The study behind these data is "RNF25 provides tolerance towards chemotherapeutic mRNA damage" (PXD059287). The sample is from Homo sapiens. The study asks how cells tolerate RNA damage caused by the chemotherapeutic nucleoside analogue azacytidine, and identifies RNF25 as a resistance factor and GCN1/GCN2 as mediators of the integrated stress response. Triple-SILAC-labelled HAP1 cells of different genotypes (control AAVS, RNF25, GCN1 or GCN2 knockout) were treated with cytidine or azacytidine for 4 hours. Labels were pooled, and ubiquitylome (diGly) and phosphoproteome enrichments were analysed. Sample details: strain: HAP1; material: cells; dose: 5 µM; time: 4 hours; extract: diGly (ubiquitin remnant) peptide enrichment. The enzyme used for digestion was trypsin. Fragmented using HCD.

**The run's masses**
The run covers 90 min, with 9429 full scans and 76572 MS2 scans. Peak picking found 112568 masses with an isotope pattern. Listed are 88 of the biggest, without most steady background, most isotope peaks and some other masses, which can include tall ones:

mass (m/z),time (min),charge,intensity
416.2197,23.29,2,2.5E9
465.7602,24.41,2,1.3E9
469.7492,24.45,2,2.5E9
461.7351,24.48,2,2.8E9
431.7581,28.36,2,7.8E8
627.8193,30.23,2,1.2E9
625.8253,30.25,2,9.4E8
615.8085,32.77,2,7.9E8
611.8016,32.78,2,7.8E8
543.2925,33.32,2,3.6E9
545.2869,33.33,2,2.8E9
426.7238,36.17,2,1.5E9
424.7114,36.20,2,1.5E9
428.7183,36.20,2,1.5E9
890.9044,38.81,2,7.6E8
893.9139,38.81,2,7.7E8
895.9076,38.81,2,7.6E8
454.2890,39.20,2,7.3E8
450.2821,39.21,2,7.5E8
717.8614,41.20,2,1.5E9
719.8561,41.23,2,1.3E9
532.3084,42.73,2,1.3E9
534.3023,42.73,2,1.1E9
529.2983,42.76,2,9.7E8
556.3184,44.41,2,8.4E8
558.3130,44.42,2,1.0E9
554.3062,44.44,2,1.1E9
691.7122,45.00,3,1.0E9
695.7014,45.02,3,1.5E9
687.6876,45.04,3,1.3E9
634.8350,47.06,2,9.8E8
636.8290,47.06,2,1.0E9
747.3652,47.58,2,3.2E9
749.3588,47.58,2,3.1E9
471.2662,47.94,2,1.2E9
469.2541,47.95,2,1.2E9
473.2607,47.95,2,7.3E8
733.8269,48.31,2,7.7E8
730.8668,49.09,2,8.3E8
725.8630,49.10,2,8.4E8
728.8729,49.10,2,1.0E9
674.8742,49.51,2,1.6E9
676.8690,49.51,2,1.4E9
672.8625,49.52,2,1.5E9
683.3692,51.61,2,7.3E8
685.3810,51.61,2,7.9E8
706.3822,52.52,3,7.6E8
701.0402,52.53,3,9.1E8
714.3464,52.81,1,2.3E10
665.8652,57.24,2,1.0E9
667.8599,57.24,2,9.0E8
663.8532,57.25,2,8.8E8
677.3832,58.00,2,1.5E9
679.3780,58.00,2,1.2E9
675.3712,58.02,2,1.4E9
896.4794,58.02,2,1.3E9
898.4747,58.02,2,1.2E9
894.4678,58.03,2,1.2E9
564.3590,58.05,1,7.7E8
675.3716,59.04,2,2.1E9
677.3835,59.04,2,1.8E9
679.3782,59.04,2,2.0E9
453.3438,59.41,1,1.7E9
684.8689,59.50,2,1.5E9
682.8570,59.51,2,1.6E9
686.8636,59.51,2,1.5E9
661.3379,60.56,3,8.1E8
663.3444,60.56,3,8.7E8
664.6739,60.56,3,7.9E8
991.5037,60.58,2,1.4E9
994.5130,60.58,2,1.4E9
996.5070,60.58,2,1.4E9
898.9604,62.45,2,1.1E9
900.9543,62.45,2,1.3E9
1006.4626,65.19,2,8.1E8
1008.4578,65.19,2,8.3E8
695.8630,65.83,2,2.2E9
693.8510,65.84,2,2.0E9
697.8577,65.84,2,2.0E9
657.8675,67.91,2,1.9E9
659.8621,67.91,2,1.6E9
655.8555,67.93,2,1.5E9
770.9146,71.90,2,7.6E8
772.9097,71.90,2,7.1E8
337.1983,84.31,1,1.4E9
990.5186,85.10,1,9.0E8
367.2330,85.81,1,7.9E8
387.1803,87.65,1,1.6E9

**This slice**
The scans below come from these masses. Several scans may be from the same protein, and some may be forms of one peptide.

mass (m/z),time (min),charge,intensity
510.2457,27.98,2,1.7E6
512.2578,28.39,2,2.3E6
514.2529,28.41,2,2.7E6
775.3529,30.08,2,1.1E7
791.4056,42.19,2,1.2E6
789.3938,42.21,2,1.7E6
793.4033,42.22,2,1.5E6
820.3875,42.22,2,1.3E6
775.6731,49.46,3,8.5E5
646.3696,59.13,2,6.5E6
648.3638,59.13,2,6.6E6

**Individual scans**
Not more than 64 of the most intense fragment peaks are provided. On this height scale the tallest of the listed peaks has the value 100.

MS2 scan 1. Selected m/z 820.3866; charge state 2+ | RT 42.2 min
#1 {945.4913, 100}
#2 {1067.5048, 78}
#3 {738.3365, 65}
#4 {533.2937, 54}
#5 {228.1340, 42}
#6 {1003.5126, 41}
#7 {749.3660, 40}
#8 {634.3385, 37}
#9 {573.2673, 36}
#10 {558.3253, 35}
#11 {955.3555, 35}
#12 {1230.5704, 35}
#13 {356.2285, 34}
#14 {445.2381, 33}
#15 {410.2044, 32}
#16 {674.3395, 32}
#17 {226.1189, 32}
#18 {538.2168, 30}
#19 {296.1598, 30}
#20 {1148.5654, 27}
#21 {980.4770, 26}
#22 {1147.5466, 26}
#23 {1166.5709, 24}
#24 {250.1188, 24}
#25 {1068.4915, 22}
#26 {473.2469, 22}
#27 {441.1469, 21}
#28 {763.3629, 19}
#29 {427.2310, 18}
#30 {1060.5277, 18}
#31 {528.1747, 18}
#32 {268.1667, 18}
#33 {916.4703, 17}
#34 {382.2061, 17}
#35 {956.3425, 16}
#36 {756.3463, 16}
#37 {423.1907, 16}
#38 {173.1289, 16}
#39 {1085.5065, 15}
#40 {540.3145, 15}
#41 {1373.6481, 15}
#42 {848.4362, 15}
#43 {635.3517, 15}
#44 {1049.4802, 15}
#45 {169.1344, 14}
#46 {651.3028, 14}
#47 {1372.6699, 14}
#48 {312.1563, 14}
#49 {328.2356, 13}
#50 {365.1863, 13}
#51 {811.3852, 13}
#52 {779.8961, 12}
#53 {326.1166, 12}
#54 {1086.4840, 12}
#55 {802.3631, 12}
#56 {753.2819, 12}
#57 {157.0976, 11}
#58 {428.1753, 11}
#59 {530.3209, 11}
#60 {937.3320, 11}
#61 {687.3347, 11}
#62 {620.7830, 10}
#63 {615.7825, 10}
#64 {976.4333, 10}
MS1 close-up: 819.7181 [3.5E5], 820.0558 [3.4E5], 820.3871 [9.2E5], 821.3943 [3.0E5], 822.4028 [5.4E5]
Best candidate: [-17.0265]-QAINYSK[+114.0429]SLDM[+15.9949]EK (confidence 99%)
Protein: E3 SUMO-protein ligase ZNF451 (ZNF451, Q9Y4E5)
Fragment matches: y8 1067.5048, y6 738.3365, y8-CH4SO 1003.5126, b5 573.2673, y9 1230.5704, b4 410.2044, y6-CH4SO 674.3395, y4 538.2168, b3 296.1598, y7 980.4770, y9-CH4SO 1166.5709, a3 268.1667, y7-CH4SO 916.4703, a4 382.2061, y3 423.1907, y5 651.3028, precursor-H2O^2 811.3852, y9^2 615.7825

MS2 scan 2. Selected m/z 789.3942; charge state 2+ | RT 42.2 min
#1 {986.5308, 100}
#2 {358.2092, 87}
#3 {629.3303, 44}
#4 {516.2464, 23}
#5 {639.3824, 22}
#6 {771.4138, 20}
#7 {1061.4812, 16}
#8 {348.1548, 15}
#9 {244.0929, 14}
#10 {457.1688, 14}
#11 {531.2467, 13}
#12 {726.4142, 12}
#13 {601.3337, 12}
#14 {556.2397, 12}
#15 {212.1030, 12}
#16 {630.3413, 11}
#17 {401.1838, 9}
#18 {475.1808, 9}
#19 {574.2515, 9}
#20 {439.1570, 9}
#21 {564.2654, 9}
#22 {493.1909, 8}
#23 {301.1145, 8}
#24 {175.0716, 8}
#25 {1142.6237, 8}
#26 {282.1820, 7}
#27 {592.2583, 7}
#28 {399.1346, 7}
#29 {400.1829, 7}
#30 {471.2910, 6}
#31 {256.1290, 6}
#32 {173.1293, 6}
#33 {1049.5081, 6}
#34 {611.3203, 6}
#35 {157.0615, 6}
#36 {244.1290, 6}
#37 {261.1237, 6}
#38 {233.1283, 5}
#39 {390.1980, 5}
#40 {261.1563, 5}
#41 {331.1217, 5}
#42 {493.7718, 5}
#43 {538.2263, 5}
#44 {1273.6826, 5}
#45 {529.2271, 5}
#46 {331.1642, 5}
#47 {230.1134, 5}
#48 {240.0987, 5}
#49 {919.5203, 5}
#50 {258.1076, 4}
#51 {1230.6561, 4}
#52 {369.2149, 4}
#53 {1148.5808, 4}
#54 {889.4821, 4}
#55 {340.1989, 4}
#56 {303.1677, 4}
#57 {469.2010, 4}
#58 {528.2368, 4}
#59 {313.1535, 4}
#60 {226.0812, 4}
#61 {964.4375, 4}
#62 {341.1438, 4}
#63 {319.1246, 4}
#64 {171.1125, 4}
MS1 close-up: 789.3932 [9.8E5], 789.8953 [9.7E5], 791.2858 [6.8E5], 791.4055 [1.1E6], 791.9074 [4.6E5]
Best candidate: SSSSSGVPYSPAIPNK (confidence 99%)
Protein: Exocyst complex component 7 (EXOC7, Q9UPT5)
Fragment matches: y9 986.5308, y3 358.2092, internal PYSPAI 629.3303, internal PYSPA 516.2464, y6 639.3824, internal PYS 348.1548, b3-H2O 244.0929, y7 726.4142, internal PN 212.1030, b6-H2O 475.1808, b7-H2O 574.2515, a7 564.2654, b6 493.1909, b2 175.0716, y11 1142.6237, internal PAI 282.1820, b7 592.2583, y4 471.2910, internal SPA 256.1290, b2-H2O 157.0615, y2-NH3 244.1290, internal PY 261.1237, internal PY-CO 233.1283, y2 261.1563, b4-H2O 331.1217, y9^2 493.7718, internal SSGV 331.1642, internal SPAI 369.2149, y8 889.4821, y3-H2O 340.1989, internal SSSG 319.1246

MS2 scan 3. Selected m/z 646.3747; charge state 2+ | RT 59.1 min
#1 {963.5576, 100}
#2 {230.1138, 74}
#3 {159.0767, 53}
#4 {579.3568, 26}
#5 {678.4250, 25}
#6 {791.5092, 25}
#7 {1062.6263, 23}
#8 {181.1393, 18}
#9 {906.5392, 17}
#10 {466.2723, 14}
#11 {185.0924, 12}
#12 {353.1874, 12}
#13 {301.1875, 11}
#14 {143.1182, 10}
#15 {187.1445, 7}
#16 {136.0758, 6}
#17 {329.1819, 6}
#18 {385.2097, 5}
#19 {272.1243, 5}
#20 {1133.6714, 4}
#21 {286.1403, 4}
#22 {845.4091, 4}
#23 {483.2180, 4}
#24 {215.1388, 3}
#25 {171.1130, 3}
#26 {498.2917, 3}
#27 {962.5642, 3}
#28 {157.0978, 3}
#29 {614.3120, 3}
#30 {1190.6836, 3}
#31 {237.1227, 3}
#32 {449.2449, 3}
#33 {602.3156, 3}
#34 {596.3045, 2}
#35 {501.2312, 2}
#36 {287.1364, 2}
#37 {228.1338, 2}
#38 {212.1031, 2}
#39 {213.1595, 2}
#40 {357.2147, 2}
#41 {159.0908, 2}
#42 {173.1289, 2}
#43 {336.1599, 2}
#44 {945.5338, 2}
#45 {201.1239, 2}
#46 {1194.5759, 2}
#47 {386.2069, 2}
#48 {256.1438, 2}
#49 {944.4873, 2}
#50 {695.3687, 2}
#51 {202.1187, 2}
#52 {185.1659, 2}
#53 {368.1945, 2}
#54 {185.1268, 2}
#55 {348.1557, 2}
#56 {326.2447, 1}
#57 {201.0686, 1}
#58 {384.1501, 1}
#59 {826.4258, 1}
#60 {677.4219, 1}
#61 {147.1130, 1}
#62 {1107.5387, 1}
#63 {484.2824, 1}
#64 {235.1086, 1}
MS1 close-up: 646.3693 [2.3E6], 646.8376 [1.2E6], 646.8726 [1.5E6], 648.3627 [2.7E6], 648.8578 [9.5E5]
Best candidate: TGAVGDLVIIGDR[+6.0201] (confidence 90%)
Protein: Alanine--tRNA ligase, mitochondrial (AARS2, Q5JTZ9)
Fragment matches: y9 963.5576, b3 230.1138, b2 159.0767, y5 579.3568, y6 678.4250, y7 791.5092, y10 1062.6263, y1 181.1393, y8 906.5392, y4 466.2723, y3 353.1874, a4 301.1875, internal AV-CO 143.1182, b4 329.1819, internal VGDL 385.2097, internal VGD 272.1243, y11 1133.6714, internal GDL 286.1403, b6-H2O 483.2180, internal AV 171.1130, internal VG 157.0978, b7 614.3120, y12 1190.6836, y4-NH3 449.2449, b7-H2O 596.3045, b6 501.2312, internal GAV 228.1338, b3-H2O 212.1031, internal LV 213.1595, y3-NH3 336.1599, b5 386.2069, b8-H2O 695.3687, a3 202.1187, internal LV-CO 185.1659, b5-H2O 368.1945, internal LVI 326.2447

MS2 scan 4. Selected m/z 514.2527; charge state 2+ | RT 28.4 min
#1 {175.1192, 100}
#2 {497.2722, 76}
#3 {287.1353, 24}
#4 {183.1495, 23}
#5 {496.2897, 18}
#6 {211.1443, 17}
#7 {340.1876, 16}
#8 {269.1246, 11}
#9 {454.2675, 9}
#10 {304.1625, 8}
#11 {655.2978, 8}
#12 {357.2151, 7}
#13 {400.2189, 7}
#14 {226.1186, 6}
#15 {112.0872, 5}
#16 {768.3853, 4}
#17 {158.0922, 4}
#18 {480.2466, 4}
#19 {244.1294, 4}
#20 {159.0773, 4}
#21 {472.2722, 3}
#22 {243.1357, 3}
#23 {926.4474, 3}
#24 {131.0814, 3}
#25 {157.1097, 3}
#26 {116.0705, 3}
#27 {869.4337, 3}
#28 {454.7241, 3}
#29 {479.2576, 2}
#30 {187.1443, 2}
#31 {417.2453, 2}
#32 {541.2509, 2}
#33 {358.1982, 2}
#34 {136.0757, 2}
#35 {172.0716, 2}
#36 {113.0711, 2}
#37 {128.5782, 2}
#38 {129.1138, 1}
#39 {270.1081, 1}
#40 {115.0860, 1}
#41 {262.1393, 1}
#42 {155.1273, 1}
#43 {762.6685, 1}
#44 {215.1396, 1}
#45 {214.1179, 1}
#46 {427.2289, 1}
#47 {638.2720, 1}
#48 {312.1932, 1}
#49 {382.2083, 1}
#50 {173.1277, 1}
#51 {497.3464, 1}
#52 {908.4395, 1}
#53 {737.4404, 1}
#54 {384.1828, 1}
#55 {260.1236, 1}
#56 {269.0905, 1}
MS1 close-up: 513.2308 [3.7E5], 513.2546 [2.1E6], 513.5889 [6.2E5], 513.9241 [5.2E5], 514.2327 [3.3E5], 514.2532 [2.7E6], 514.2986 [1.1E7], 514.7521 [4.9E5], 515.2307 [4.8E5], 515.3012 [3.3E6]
Best candidate: TGTINC[+125.0477]GTK[+8.0142] (confidence 90%)
Protein: E3 SUMO-protein ligase ZNF451 (ZNF451, Q9Y4E5)
Fragment matches: y5 655.2978, y6 768.3853, b2 159.0773, y8 926.4474, a2 131.0814, y7 869.4337, y8-H2O^2 454.7241, y4 541.2509, y1 155.1273, y5-NH3 638.2720, y8-H2O 908.4395, b3 260.1236

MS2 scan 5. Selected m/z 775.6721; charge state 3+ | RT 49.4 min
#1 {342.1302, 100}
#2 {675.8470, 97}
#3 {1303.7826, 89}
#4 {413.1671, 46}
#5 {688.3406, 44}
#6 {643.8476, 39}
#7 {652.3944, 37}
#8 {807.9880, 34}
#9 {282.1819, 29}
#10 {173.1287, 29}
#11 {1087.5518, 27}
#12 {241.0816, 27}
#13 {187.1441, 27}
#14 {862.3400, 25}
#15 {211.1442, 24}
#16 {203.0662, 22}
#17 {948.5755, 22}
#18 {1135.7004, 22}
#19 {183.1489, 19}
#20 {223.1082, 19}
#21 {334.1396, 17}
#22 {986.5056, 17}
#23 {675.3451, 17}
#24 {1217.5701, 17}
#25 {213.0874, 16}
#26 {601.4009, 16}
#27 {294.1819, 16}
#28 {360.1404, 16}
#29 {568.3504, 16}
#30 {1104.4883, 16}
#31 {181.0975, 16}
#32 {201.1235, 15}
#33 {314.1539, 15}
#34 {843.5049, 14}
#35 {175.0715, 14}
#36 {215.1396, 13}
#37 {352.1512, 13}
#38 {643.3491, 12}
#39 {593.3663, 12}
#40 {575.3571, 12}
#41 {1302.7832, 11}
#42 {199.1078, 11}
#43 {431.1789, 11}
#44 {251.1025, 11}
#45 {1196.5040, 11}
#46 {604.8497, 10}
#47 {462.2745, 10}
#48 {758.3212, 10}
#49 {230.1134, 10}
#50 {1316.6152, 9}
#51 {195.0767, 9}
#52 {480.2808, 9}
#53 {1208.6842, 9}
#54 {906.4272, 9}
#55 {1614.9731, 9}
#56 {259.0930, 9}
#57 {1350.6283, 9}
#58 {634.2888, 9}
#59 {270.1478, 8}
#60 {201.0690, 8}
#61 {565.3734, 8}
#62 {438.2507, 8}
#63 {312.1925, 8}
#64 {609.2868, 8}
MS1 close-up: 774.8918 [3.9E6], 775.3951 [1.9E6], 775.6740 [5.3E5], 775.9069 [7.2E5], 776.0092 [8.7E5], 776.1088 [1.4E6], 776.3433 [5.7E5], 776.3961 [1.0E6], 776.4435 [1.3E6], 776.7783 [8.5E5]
Best candidate: SDEEEQQYVIK[+114.0429]C[+125.0477]GTC[+125.0477]TK (confidence 65%); SDEEEQQYVIKC[+125.0477]GTC[+125.0477]TK[+114.0429] (confidence 25%)
The fragments leave the site open.
Protein: E3 SUMO-protein ligase ZNF451 (ZNF451, Q9Y4E5)
Fragment matches (first sequence): y6 862.3400, b2 203.0662, y8 1217.5701, y7 1104.4883, a2 175.0715, y9 1316.6152, y5 634.2888, y8^2 609.2868

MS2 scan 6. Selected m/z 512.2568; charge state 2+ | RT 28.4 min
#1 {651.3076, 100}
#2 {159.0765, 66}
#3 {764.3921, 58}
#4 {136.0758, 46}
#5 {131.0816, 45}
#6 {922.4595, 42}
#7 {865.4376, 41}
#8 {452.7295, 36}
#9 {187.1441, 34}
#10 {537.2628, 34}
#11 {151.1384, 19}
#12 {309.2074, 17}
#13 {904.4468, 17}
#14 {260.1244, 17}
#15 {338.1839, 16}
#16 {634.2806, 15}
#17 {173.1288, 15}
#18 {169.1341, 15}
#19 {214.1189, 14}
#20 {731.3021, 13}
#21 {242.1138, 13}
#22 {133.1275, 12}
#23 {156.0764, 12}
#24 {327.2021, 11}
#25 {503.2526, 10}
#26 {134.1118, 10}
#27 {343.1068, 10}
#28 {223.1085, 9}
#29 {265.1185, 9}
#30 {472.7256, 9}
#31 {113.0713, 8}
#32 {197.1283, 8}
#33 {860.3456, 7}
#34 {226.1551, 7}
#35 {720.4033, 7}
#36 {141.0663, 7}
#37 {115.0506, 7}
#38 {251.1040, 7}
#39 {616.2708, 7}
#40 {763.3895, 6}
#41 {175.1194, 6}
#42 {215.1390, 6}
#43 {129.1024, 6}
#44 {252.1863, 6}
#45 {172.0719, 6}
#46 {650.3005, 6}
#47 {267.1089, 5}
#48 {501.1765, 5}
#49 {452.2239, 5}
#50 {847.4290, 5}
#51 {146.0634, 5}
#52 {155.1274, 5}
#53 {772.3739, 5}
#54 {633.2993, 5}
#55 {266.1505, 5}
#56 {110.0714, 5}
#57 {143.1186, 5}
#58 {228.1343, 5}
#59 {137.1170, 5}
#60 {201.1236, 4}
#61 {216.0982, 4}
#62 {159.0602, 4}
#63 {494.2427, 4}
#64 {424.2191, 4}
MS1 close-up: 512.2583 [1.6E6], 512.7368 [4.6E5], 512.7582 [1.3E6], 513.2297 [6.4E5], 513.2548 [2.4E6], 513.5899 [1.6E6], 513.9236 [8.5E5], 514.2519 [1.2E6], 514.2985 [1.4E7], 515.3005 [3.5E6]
Compared with scan 4, this peptide measures about 3.99 Da lighter. Recurring here: that scan's b2 and b3. Moved by the same mass: that scan's y1 to 151.1384, y4 to 537.2628, y5 to 651.3076, y6 to 764.3921, y7 to 865.4376.
Best candidate: TGTINC[+125.0477]GTK[+4.0251] (confidence 90%)
Protein: E3 SUMO-protein ligase ZNF451 (ZNF451, Q9Y4E5)
Fragment matches: y5 651.3076, b2 159.0765, y6 764.3921, a2 131.0816, y8 922.4595, y7 865.4376, y8-H2O^2 452.7295, internal TI-CO 187.1441, y4 537.2628, y1 151.1384, y3 309.2074, y8-H2O 904.4468, b3 260.1244, y5-NH3 634.2806, b3-H2O 242.1138, y1-H2O 133.1275, precursor-H2O^2 503.2526, y1-NH3 134.1118, internal NC[+125.0477] 343.1068, internal TI-H2O 197.1283, b2-H2O 141.0663, internal TI 215.1390, y2 252.1863, internal NC[+125.0477]GT 501.1765, y7-H2O 847.4290, y5-H2O 633.2993, internal IN 228.1343, y7-H2O^2 424.2191

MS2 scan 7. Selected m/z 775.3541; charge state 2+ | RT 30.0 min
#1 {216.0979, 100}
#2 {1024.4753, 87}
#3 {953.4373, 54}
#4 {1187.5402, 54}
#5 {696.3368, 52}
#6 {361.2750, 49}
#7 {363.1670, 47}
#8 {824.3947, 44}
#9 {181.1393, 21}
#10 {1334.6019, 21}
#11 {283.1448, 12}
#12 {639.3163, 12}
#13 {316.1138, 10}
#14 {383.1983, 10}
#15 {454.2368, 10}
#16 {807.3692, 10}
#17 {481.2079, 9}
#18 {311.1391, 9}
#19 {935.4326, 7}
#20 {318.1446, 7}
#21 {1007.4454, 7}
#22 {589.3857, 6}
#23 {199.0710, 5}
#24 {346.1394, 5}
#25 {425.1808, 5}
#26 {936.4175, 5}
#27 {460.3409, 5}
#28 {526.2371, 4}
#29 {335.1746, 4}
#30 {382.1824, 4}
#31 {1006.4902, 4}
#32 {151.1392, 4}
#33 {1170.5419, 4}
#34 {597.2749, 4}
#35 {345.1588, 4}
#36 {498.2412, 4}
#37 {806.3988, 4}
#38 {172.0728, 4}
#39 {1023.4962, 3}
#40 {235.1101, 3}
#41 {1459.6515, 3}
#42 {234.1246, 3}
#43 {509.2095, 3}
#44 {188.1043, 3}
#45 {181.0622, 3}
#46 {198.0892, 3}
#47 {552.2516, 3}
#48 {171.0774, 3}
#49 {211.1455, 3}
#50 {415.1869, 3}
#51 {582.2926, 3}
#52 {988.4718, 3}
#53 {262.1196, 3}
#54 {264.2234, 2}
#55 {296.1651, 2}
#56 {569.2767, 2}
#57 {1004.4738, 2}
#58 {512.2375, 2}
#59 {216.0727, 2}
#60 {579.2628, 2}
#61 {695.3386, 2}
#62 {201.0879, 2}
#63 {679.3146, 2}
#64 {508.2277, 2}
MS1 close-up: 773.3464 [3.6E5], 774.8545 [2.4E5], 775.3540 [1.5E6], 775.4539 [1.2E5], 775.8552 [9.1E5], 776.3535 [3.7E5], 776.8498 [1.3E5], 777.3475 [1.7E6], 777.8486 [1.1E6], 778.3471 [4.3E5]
Best candidate: TNFYAEQGGQASDR[+6.0201] (confidence 99%)
Protein: Alanine--tRNA ligase, mitochondrial (AARS2, Q5JTZ9)
Fragment matches: b2 216.0979, y10 1024.4753, y9 953.4373, y11 1187.5402, y7 696.3368, b3 363.1670, y8 824.3947, y1 181.1393, y12 1334.6019, internal FY-CO 283.1448, y6 639.3163, y3 383.1983, y4 454.2368, y8-NH3 807.3692, internal FY 311.1391, y9-H2O 935.4326, y10-NH3 1007.4454, b2-NH3 199.0710, b3-NH3 346.1394, internal NFY 425.1808, y9-NH3 936.4175, a3 335.1746, b3-H2O 345.1588, internal YA 235.1101, internal NF-CO 234.1246, a2 188.1043, b2-H2O 198.0892, y5 582.2926, internal NF 262.1196, y2 296.1651, internal AE 201.0879, y7-NH3 679.3146

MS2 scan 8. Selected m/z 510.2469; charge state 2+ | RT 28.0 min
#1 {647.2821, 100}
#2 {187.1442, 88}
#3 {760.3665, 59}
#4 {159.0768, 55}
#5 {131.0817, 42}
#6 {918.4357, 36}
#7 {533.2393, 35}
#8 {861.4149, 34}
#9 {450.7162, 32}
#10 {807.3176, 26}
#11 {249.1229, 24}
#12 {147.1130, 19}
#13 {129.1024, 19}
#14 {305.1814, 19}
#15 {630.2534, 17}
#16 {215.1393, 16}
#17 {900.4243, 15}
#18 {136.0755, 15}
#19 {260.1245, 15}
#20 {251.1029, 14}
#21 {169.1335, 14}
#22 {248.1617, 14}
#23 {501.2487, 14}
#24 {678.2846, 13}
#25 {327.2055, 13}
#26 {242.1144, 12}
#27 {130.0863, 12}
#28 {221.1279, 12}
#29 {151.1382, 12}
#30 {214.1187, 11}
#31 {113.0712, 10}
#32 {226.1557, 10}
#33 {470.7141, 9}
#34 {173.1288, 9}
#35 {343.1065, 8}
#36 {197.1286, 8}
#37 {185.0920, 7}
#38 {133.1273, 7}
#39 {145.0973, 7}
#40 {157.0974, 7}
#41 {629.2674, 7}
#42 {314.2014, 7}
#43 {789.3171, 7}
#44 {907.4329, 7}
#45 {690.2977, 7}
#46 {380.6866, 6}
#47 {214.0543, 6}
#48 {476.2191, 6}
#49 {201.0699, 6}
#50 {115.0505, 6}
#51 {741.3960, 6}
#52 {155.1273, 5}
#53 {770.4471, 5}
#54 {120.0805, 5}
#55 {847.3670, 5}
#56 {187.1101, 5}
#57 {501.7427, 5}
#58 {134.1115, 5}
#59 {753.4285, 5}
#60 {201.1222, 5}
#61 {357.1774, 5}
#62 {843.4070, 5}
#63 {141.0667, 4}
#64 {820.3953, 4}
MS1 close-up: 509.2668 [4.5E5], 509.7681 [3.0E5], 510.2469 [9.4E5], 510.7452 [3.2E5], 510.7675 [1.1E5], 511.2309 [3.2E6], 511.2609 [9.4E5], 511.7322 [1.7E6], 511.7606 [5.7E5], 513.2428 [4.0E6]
Compared with scan 6, the neutral mass is about 4.02 Da lighter. The peaks in common include scan 6's b2 and b3. Moved by the same mass: that scan's y1 to 147.1130, y2 to 248.1617, y3 to 305.1814, y4 to 533.2393, y5 to 647.2821.
Best candidate: TGTINC[+125.0477]GTK (confidence 90%)
Protein: E3 SUMO-protein ligase ZNF451 (ZNF451, Q9Y4E5)
Fragment matches: y5 647.2821, internal TI-CO 187.1442, y6 760.3665, b2 159.0768, a2 131.0817, y8 918.4357, y4 533.2393, y7 861.4149, y8-H2O^2 450.7162, y1 147.1130, y1-H2O 129.1024, y3 305.1814, y5-NH3 630.2534, internal TI 215.1393, y8-H2O 900.4243, b3 260.1245, y2 248.1617, b3-H2O 242.1144, y1-NH3 130.0863, internal NC[+125.0477] 343.1065, internal TI-H2O 197.1286, y5-H2O 629.2674, y6^2 380.6866, y7-H2O 843.4070, b2-H2O 141.0667

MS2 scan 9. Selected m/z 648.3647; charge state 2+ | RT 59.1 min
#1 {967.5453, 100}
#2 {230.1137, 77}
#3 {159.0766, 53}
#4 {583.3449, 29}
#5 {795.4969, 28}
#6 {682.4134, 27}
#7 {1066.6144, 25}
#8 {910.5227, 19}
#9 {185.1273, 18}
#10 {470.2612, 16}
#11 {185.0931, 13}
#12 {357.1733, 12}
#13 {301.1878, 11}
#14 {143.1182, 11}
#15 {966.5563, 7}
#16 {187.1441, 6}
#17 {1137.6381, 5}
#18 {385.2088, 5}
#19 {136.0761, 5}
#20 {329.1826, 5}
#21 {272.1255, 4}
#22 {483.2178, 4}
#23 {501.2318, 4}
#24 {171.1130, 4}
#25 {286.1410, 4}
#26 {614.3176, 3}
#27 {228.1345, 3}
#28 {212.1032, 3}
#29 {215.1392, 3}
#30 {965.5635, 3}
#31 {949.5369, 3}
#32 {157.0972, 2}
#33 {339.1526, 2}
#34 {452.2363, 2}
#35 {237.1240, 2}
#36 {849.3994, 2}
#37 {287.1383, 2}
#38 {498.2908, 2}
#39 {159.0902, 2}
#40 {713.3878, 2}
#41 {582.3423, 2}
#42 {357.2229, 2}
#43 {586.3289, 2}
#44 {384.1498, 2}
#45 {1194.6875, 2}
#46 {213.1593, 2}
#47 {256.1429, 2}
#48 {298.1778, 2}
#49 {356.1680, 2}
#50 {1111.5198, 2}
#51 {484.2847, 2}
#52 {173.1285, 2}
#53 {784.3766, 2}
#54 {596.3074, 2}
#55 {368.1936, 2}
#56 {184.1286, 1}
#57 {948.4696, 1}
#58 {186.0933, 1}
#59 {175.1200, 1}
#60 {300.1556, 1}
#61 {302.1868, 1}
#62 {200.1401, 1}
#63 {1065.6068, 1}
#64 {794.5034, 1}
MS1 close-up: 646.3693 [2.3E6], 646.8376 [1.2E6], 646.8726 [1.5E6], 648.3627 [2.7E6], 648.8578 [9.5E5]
Against scan 3, the neutral mass is about 3.98 Da heavier. Recurring here: scan 3's b2, b3, b4, b6 and b7. Moved by the same mass: that scan's y3 to 357.1733, y4 to 470.2612, y5 to 583.3449, y6 to 682.4134, y7 to 795.4969.
Best candidate: TGAVGDLVIIGDR[+10.0083] (confidence 99%)
Protein: Alanine--tRNA ligase, mitochondrial (AARS2, Q5JTZ9)
Fragment matches: y9 967.5453, b3 230.1137, b2 159.0766, y5 583.3449, y7 795.4969, y6 682.4134, y10 1066.6144, y8 910.5227, y1 185.1273, y4 470.2612, y3 357.1733, a4 301.1878, internal AV-CO 143.1182, internal VGDL 385.2088, b4 329.1826, internal VGD 272.1255, b6-H2O 483.2178, b6 501.2318, internal AV 171.1130, internal GDL 286.1410, b7 614.3176, internal GAV 228.1345, b3-H2O 212.1032, y9-H2O 949.5369, internal VG 157.0972, b8 713.3878, internal LV 213.1593, b7-H2O 596.3074, b5-H2O 368.1936, y2 300.1556

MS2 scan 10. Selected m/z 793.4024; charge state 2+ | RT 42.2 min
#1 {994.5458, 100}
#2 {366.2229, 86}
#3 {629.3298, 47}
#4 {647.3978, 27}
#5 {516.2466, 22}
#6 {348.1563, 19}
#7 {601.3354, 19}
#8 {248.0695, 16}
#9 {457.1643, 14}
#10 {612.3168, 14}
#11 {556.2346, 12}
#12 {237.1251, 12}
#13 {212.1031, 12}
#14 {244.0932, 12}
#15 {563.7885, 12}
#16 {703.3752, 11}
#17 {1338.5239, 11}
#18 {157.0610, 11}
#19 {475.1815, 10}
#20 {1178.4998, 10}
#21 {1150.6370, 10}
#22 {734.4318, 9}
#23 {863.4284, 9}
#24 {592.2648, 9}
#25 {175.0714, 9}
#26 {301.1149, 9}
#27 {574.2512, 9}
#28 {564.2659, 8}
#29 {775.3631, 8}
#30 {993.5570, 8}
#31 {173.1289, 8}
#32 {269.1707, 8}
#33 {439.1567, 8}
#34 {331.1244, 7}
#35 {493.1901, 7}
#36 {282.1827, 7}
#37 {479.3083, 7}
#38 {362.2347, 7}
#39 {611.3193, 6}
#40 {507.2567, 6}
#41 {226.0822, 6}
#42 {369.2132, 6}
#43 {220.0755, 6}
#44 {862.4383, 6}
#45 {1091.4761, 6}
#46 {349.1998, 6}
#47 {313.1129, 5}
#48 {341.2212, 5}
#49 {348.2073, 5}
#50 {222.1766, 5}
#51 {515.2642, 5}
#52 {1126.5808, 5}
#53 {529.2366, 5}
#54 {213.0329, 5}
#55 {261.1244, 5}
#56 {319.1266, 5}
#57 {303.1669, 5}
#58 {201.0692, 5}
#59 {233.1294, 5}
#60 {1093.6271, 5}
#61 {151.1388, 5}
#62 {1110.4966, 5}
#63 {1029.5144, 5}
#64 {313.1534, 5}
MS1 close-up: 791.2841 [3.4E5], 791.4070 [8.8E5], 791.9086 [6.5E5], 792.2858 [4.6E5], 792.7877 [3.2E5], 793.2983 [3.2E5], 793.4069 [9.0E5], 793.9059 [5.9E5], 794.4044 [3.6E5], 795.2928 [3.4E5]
Relative to scan 2, the neutral mass is about 8.02 Da heavier. The peaks in common include that scan's b2, b6 and b7. Shifted by that mass: that scan's y2 to 269.1707, y3 to 366.2229, y4 to 479.3083, y6 to 647.3978, y7 to 734.4318.
Best candidate: SSSSSGVPYSPAIPNK[+8.0142] (confidence 99%)
Protein: Exocyst complex component 7 (EXOC7, Q9UPT5)
Fragment matches: y9 994.5458, y3 366.2229, internal PYSPAI 629.3298, y6 647.3978, internal PYSPA 516.2466, internal PYS 348.1563, internal PN 212.1031, b3-H2O 244.0932, b2-H2O 157.0610, b6-H2O 475.1815, y11 1150.6370, y7 734.4318, b7 592.2648, b2 175.0714, b7-H2O 574.2512, a7 564.2659, y2 269.1707, b4-H2O 331.1244, b6 493.1901, internal PAI 282.1827, y4 479.3083, internal SPAI 369.2132, y3-NH3 349.1998, internal PY 261.1244, internal SSSG 319.1266, internal PY-CO 233.1294

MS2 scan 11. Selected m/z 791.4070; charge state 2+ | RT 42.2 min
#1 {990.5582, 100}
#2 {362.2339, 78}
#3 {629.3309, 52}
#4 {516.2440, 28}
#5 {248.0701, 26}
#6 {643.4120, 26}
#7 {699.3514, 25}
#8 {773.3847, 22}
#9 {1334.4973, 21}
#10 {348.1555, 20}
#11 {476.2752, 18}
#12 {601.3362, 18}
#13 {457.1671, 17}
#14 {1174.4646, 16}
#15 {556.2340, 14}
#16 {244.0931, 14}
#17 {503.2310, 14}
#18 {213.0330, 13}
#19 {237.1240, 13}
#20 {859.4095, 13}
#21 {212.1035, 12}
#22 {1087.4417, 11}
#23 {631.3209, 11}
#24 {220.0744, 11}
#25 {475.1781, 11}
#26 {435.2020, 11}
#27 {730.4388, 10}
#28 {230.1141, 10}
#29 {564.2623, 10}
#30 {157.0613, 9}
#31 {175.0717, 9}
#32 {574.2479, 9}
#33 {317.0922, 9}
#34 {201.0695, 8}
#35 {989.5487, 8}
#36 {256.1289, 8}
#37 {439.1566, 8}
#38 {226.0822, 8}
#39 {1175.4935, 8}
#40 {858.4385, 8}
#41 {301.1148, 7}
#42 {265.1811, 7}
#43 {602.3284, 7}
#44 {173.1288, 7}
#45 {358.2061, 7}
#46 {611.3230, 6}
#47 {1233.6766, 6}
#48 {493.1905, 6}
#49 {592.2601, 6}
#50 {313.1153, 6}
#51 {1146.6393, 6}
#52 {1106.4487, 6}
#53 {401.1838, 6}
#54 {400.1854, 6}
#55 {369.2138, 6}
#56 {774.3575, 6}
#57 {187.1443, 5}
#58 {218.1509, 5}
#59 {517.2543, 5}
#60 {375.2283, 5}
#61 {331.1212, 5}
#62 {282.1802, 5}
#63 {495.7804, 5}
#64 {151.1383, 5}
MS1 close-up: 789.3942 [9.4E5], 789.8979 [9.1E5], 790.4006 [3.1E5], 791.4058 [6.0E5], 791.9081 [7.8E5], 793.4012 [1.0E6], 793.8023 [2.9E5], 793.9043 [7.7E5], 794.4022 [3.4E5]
Against scan 2, the neutral mass is about 4.03 Da heavier. Shared peaks include scan 2's b2, b6 and b7. Shifted by that mass: that scan's y2 to 265.1811, y3 to 362.2339, y6 to 643.4120, y7 to 730.4388, y9 to 990.5582.
Best candidate: SSSSSGVPYSPAIPNK[+4.0251] (confidence 99%)
Protein: Exocyst complex component 7 (EXOC7, Q9UPT5)
Fragment matches: y9 990.5582, y3 362.2339, internal PYSPAI 629.3309, internal PYSPA 516.2440, y6 643.4120, internal PYS 348.1555, b3-H2O 244.0931, b6-H2O 475.1781, y7 730.4388, a7 564.2623, b2-H2O 157.0613, b2 175.0717, b7-H2O 574.2479, internal SPA 256.1289, y2 265.1811, y12 1233.6766, b6 493.1905, b7 592.2601, y11 1146.6393, internal SPAI 369.2138, b4-H2O 331.1212, internal PAI 282.1802, y9^2 495.7804, y1 151.1383

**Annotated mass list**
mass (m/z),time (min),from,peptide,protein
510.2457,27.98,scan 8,TGTINC[+125.0477]GTK,ZNF451
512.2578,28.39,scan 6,TGTINC[+125.0477]GTK[+4.0251],ZNF451
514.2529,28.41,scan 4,TGTINC[+125.0477]GTK[+8.0142],ZNF451
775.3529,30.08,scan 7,TNFYAEQGGQASDR[+6.0201],AARS2
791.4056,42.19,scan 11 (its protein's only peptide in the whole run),SSSSSGVPYSPAIPNK[+4.0251],EXOC7 (rests on one peptide)
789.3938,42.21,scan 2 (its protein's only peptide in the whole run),SSSSSGVPYSPAIPNK,EXOC7 (rests on one peptide)
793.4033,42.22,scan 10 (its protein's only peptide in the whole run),SSSSSGVPYSPAIPNK[+8.0142],EXOC7 (rests on one peptide)
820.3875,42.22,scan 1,[-17.0265]-QAINYSK[+114.0429]SLDM[+15.9949]EK,ZNF451
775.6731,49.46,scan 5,SDEEEQQYVIK[+114.0429]C[+125.0477]GTC[+125.0477]TK (site uncertain),ZNF451
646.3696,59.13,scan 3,TGAVGDLVIIGDR[+6.0201],AARS2
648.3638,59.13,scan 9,TGAVGDLVIIGDR[+10.0083],AARS2

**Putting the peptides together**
- Scans 1, 4, 5, 6 and 8: 3 peptides of E3 SUMO-protein ligase ZNF451 (ZNF451, Q9Y4E5). These scans cover residues 145-153, 780-796 and 846-858 of its 1061 residues.
- Scans 3, 7 and 9: 2 peptides of Alanine--tRNA ligase, mitochondrial (AARS2, Q5JTZ9). These scans cover residues 562-575 and 757-769 of its 985 residues.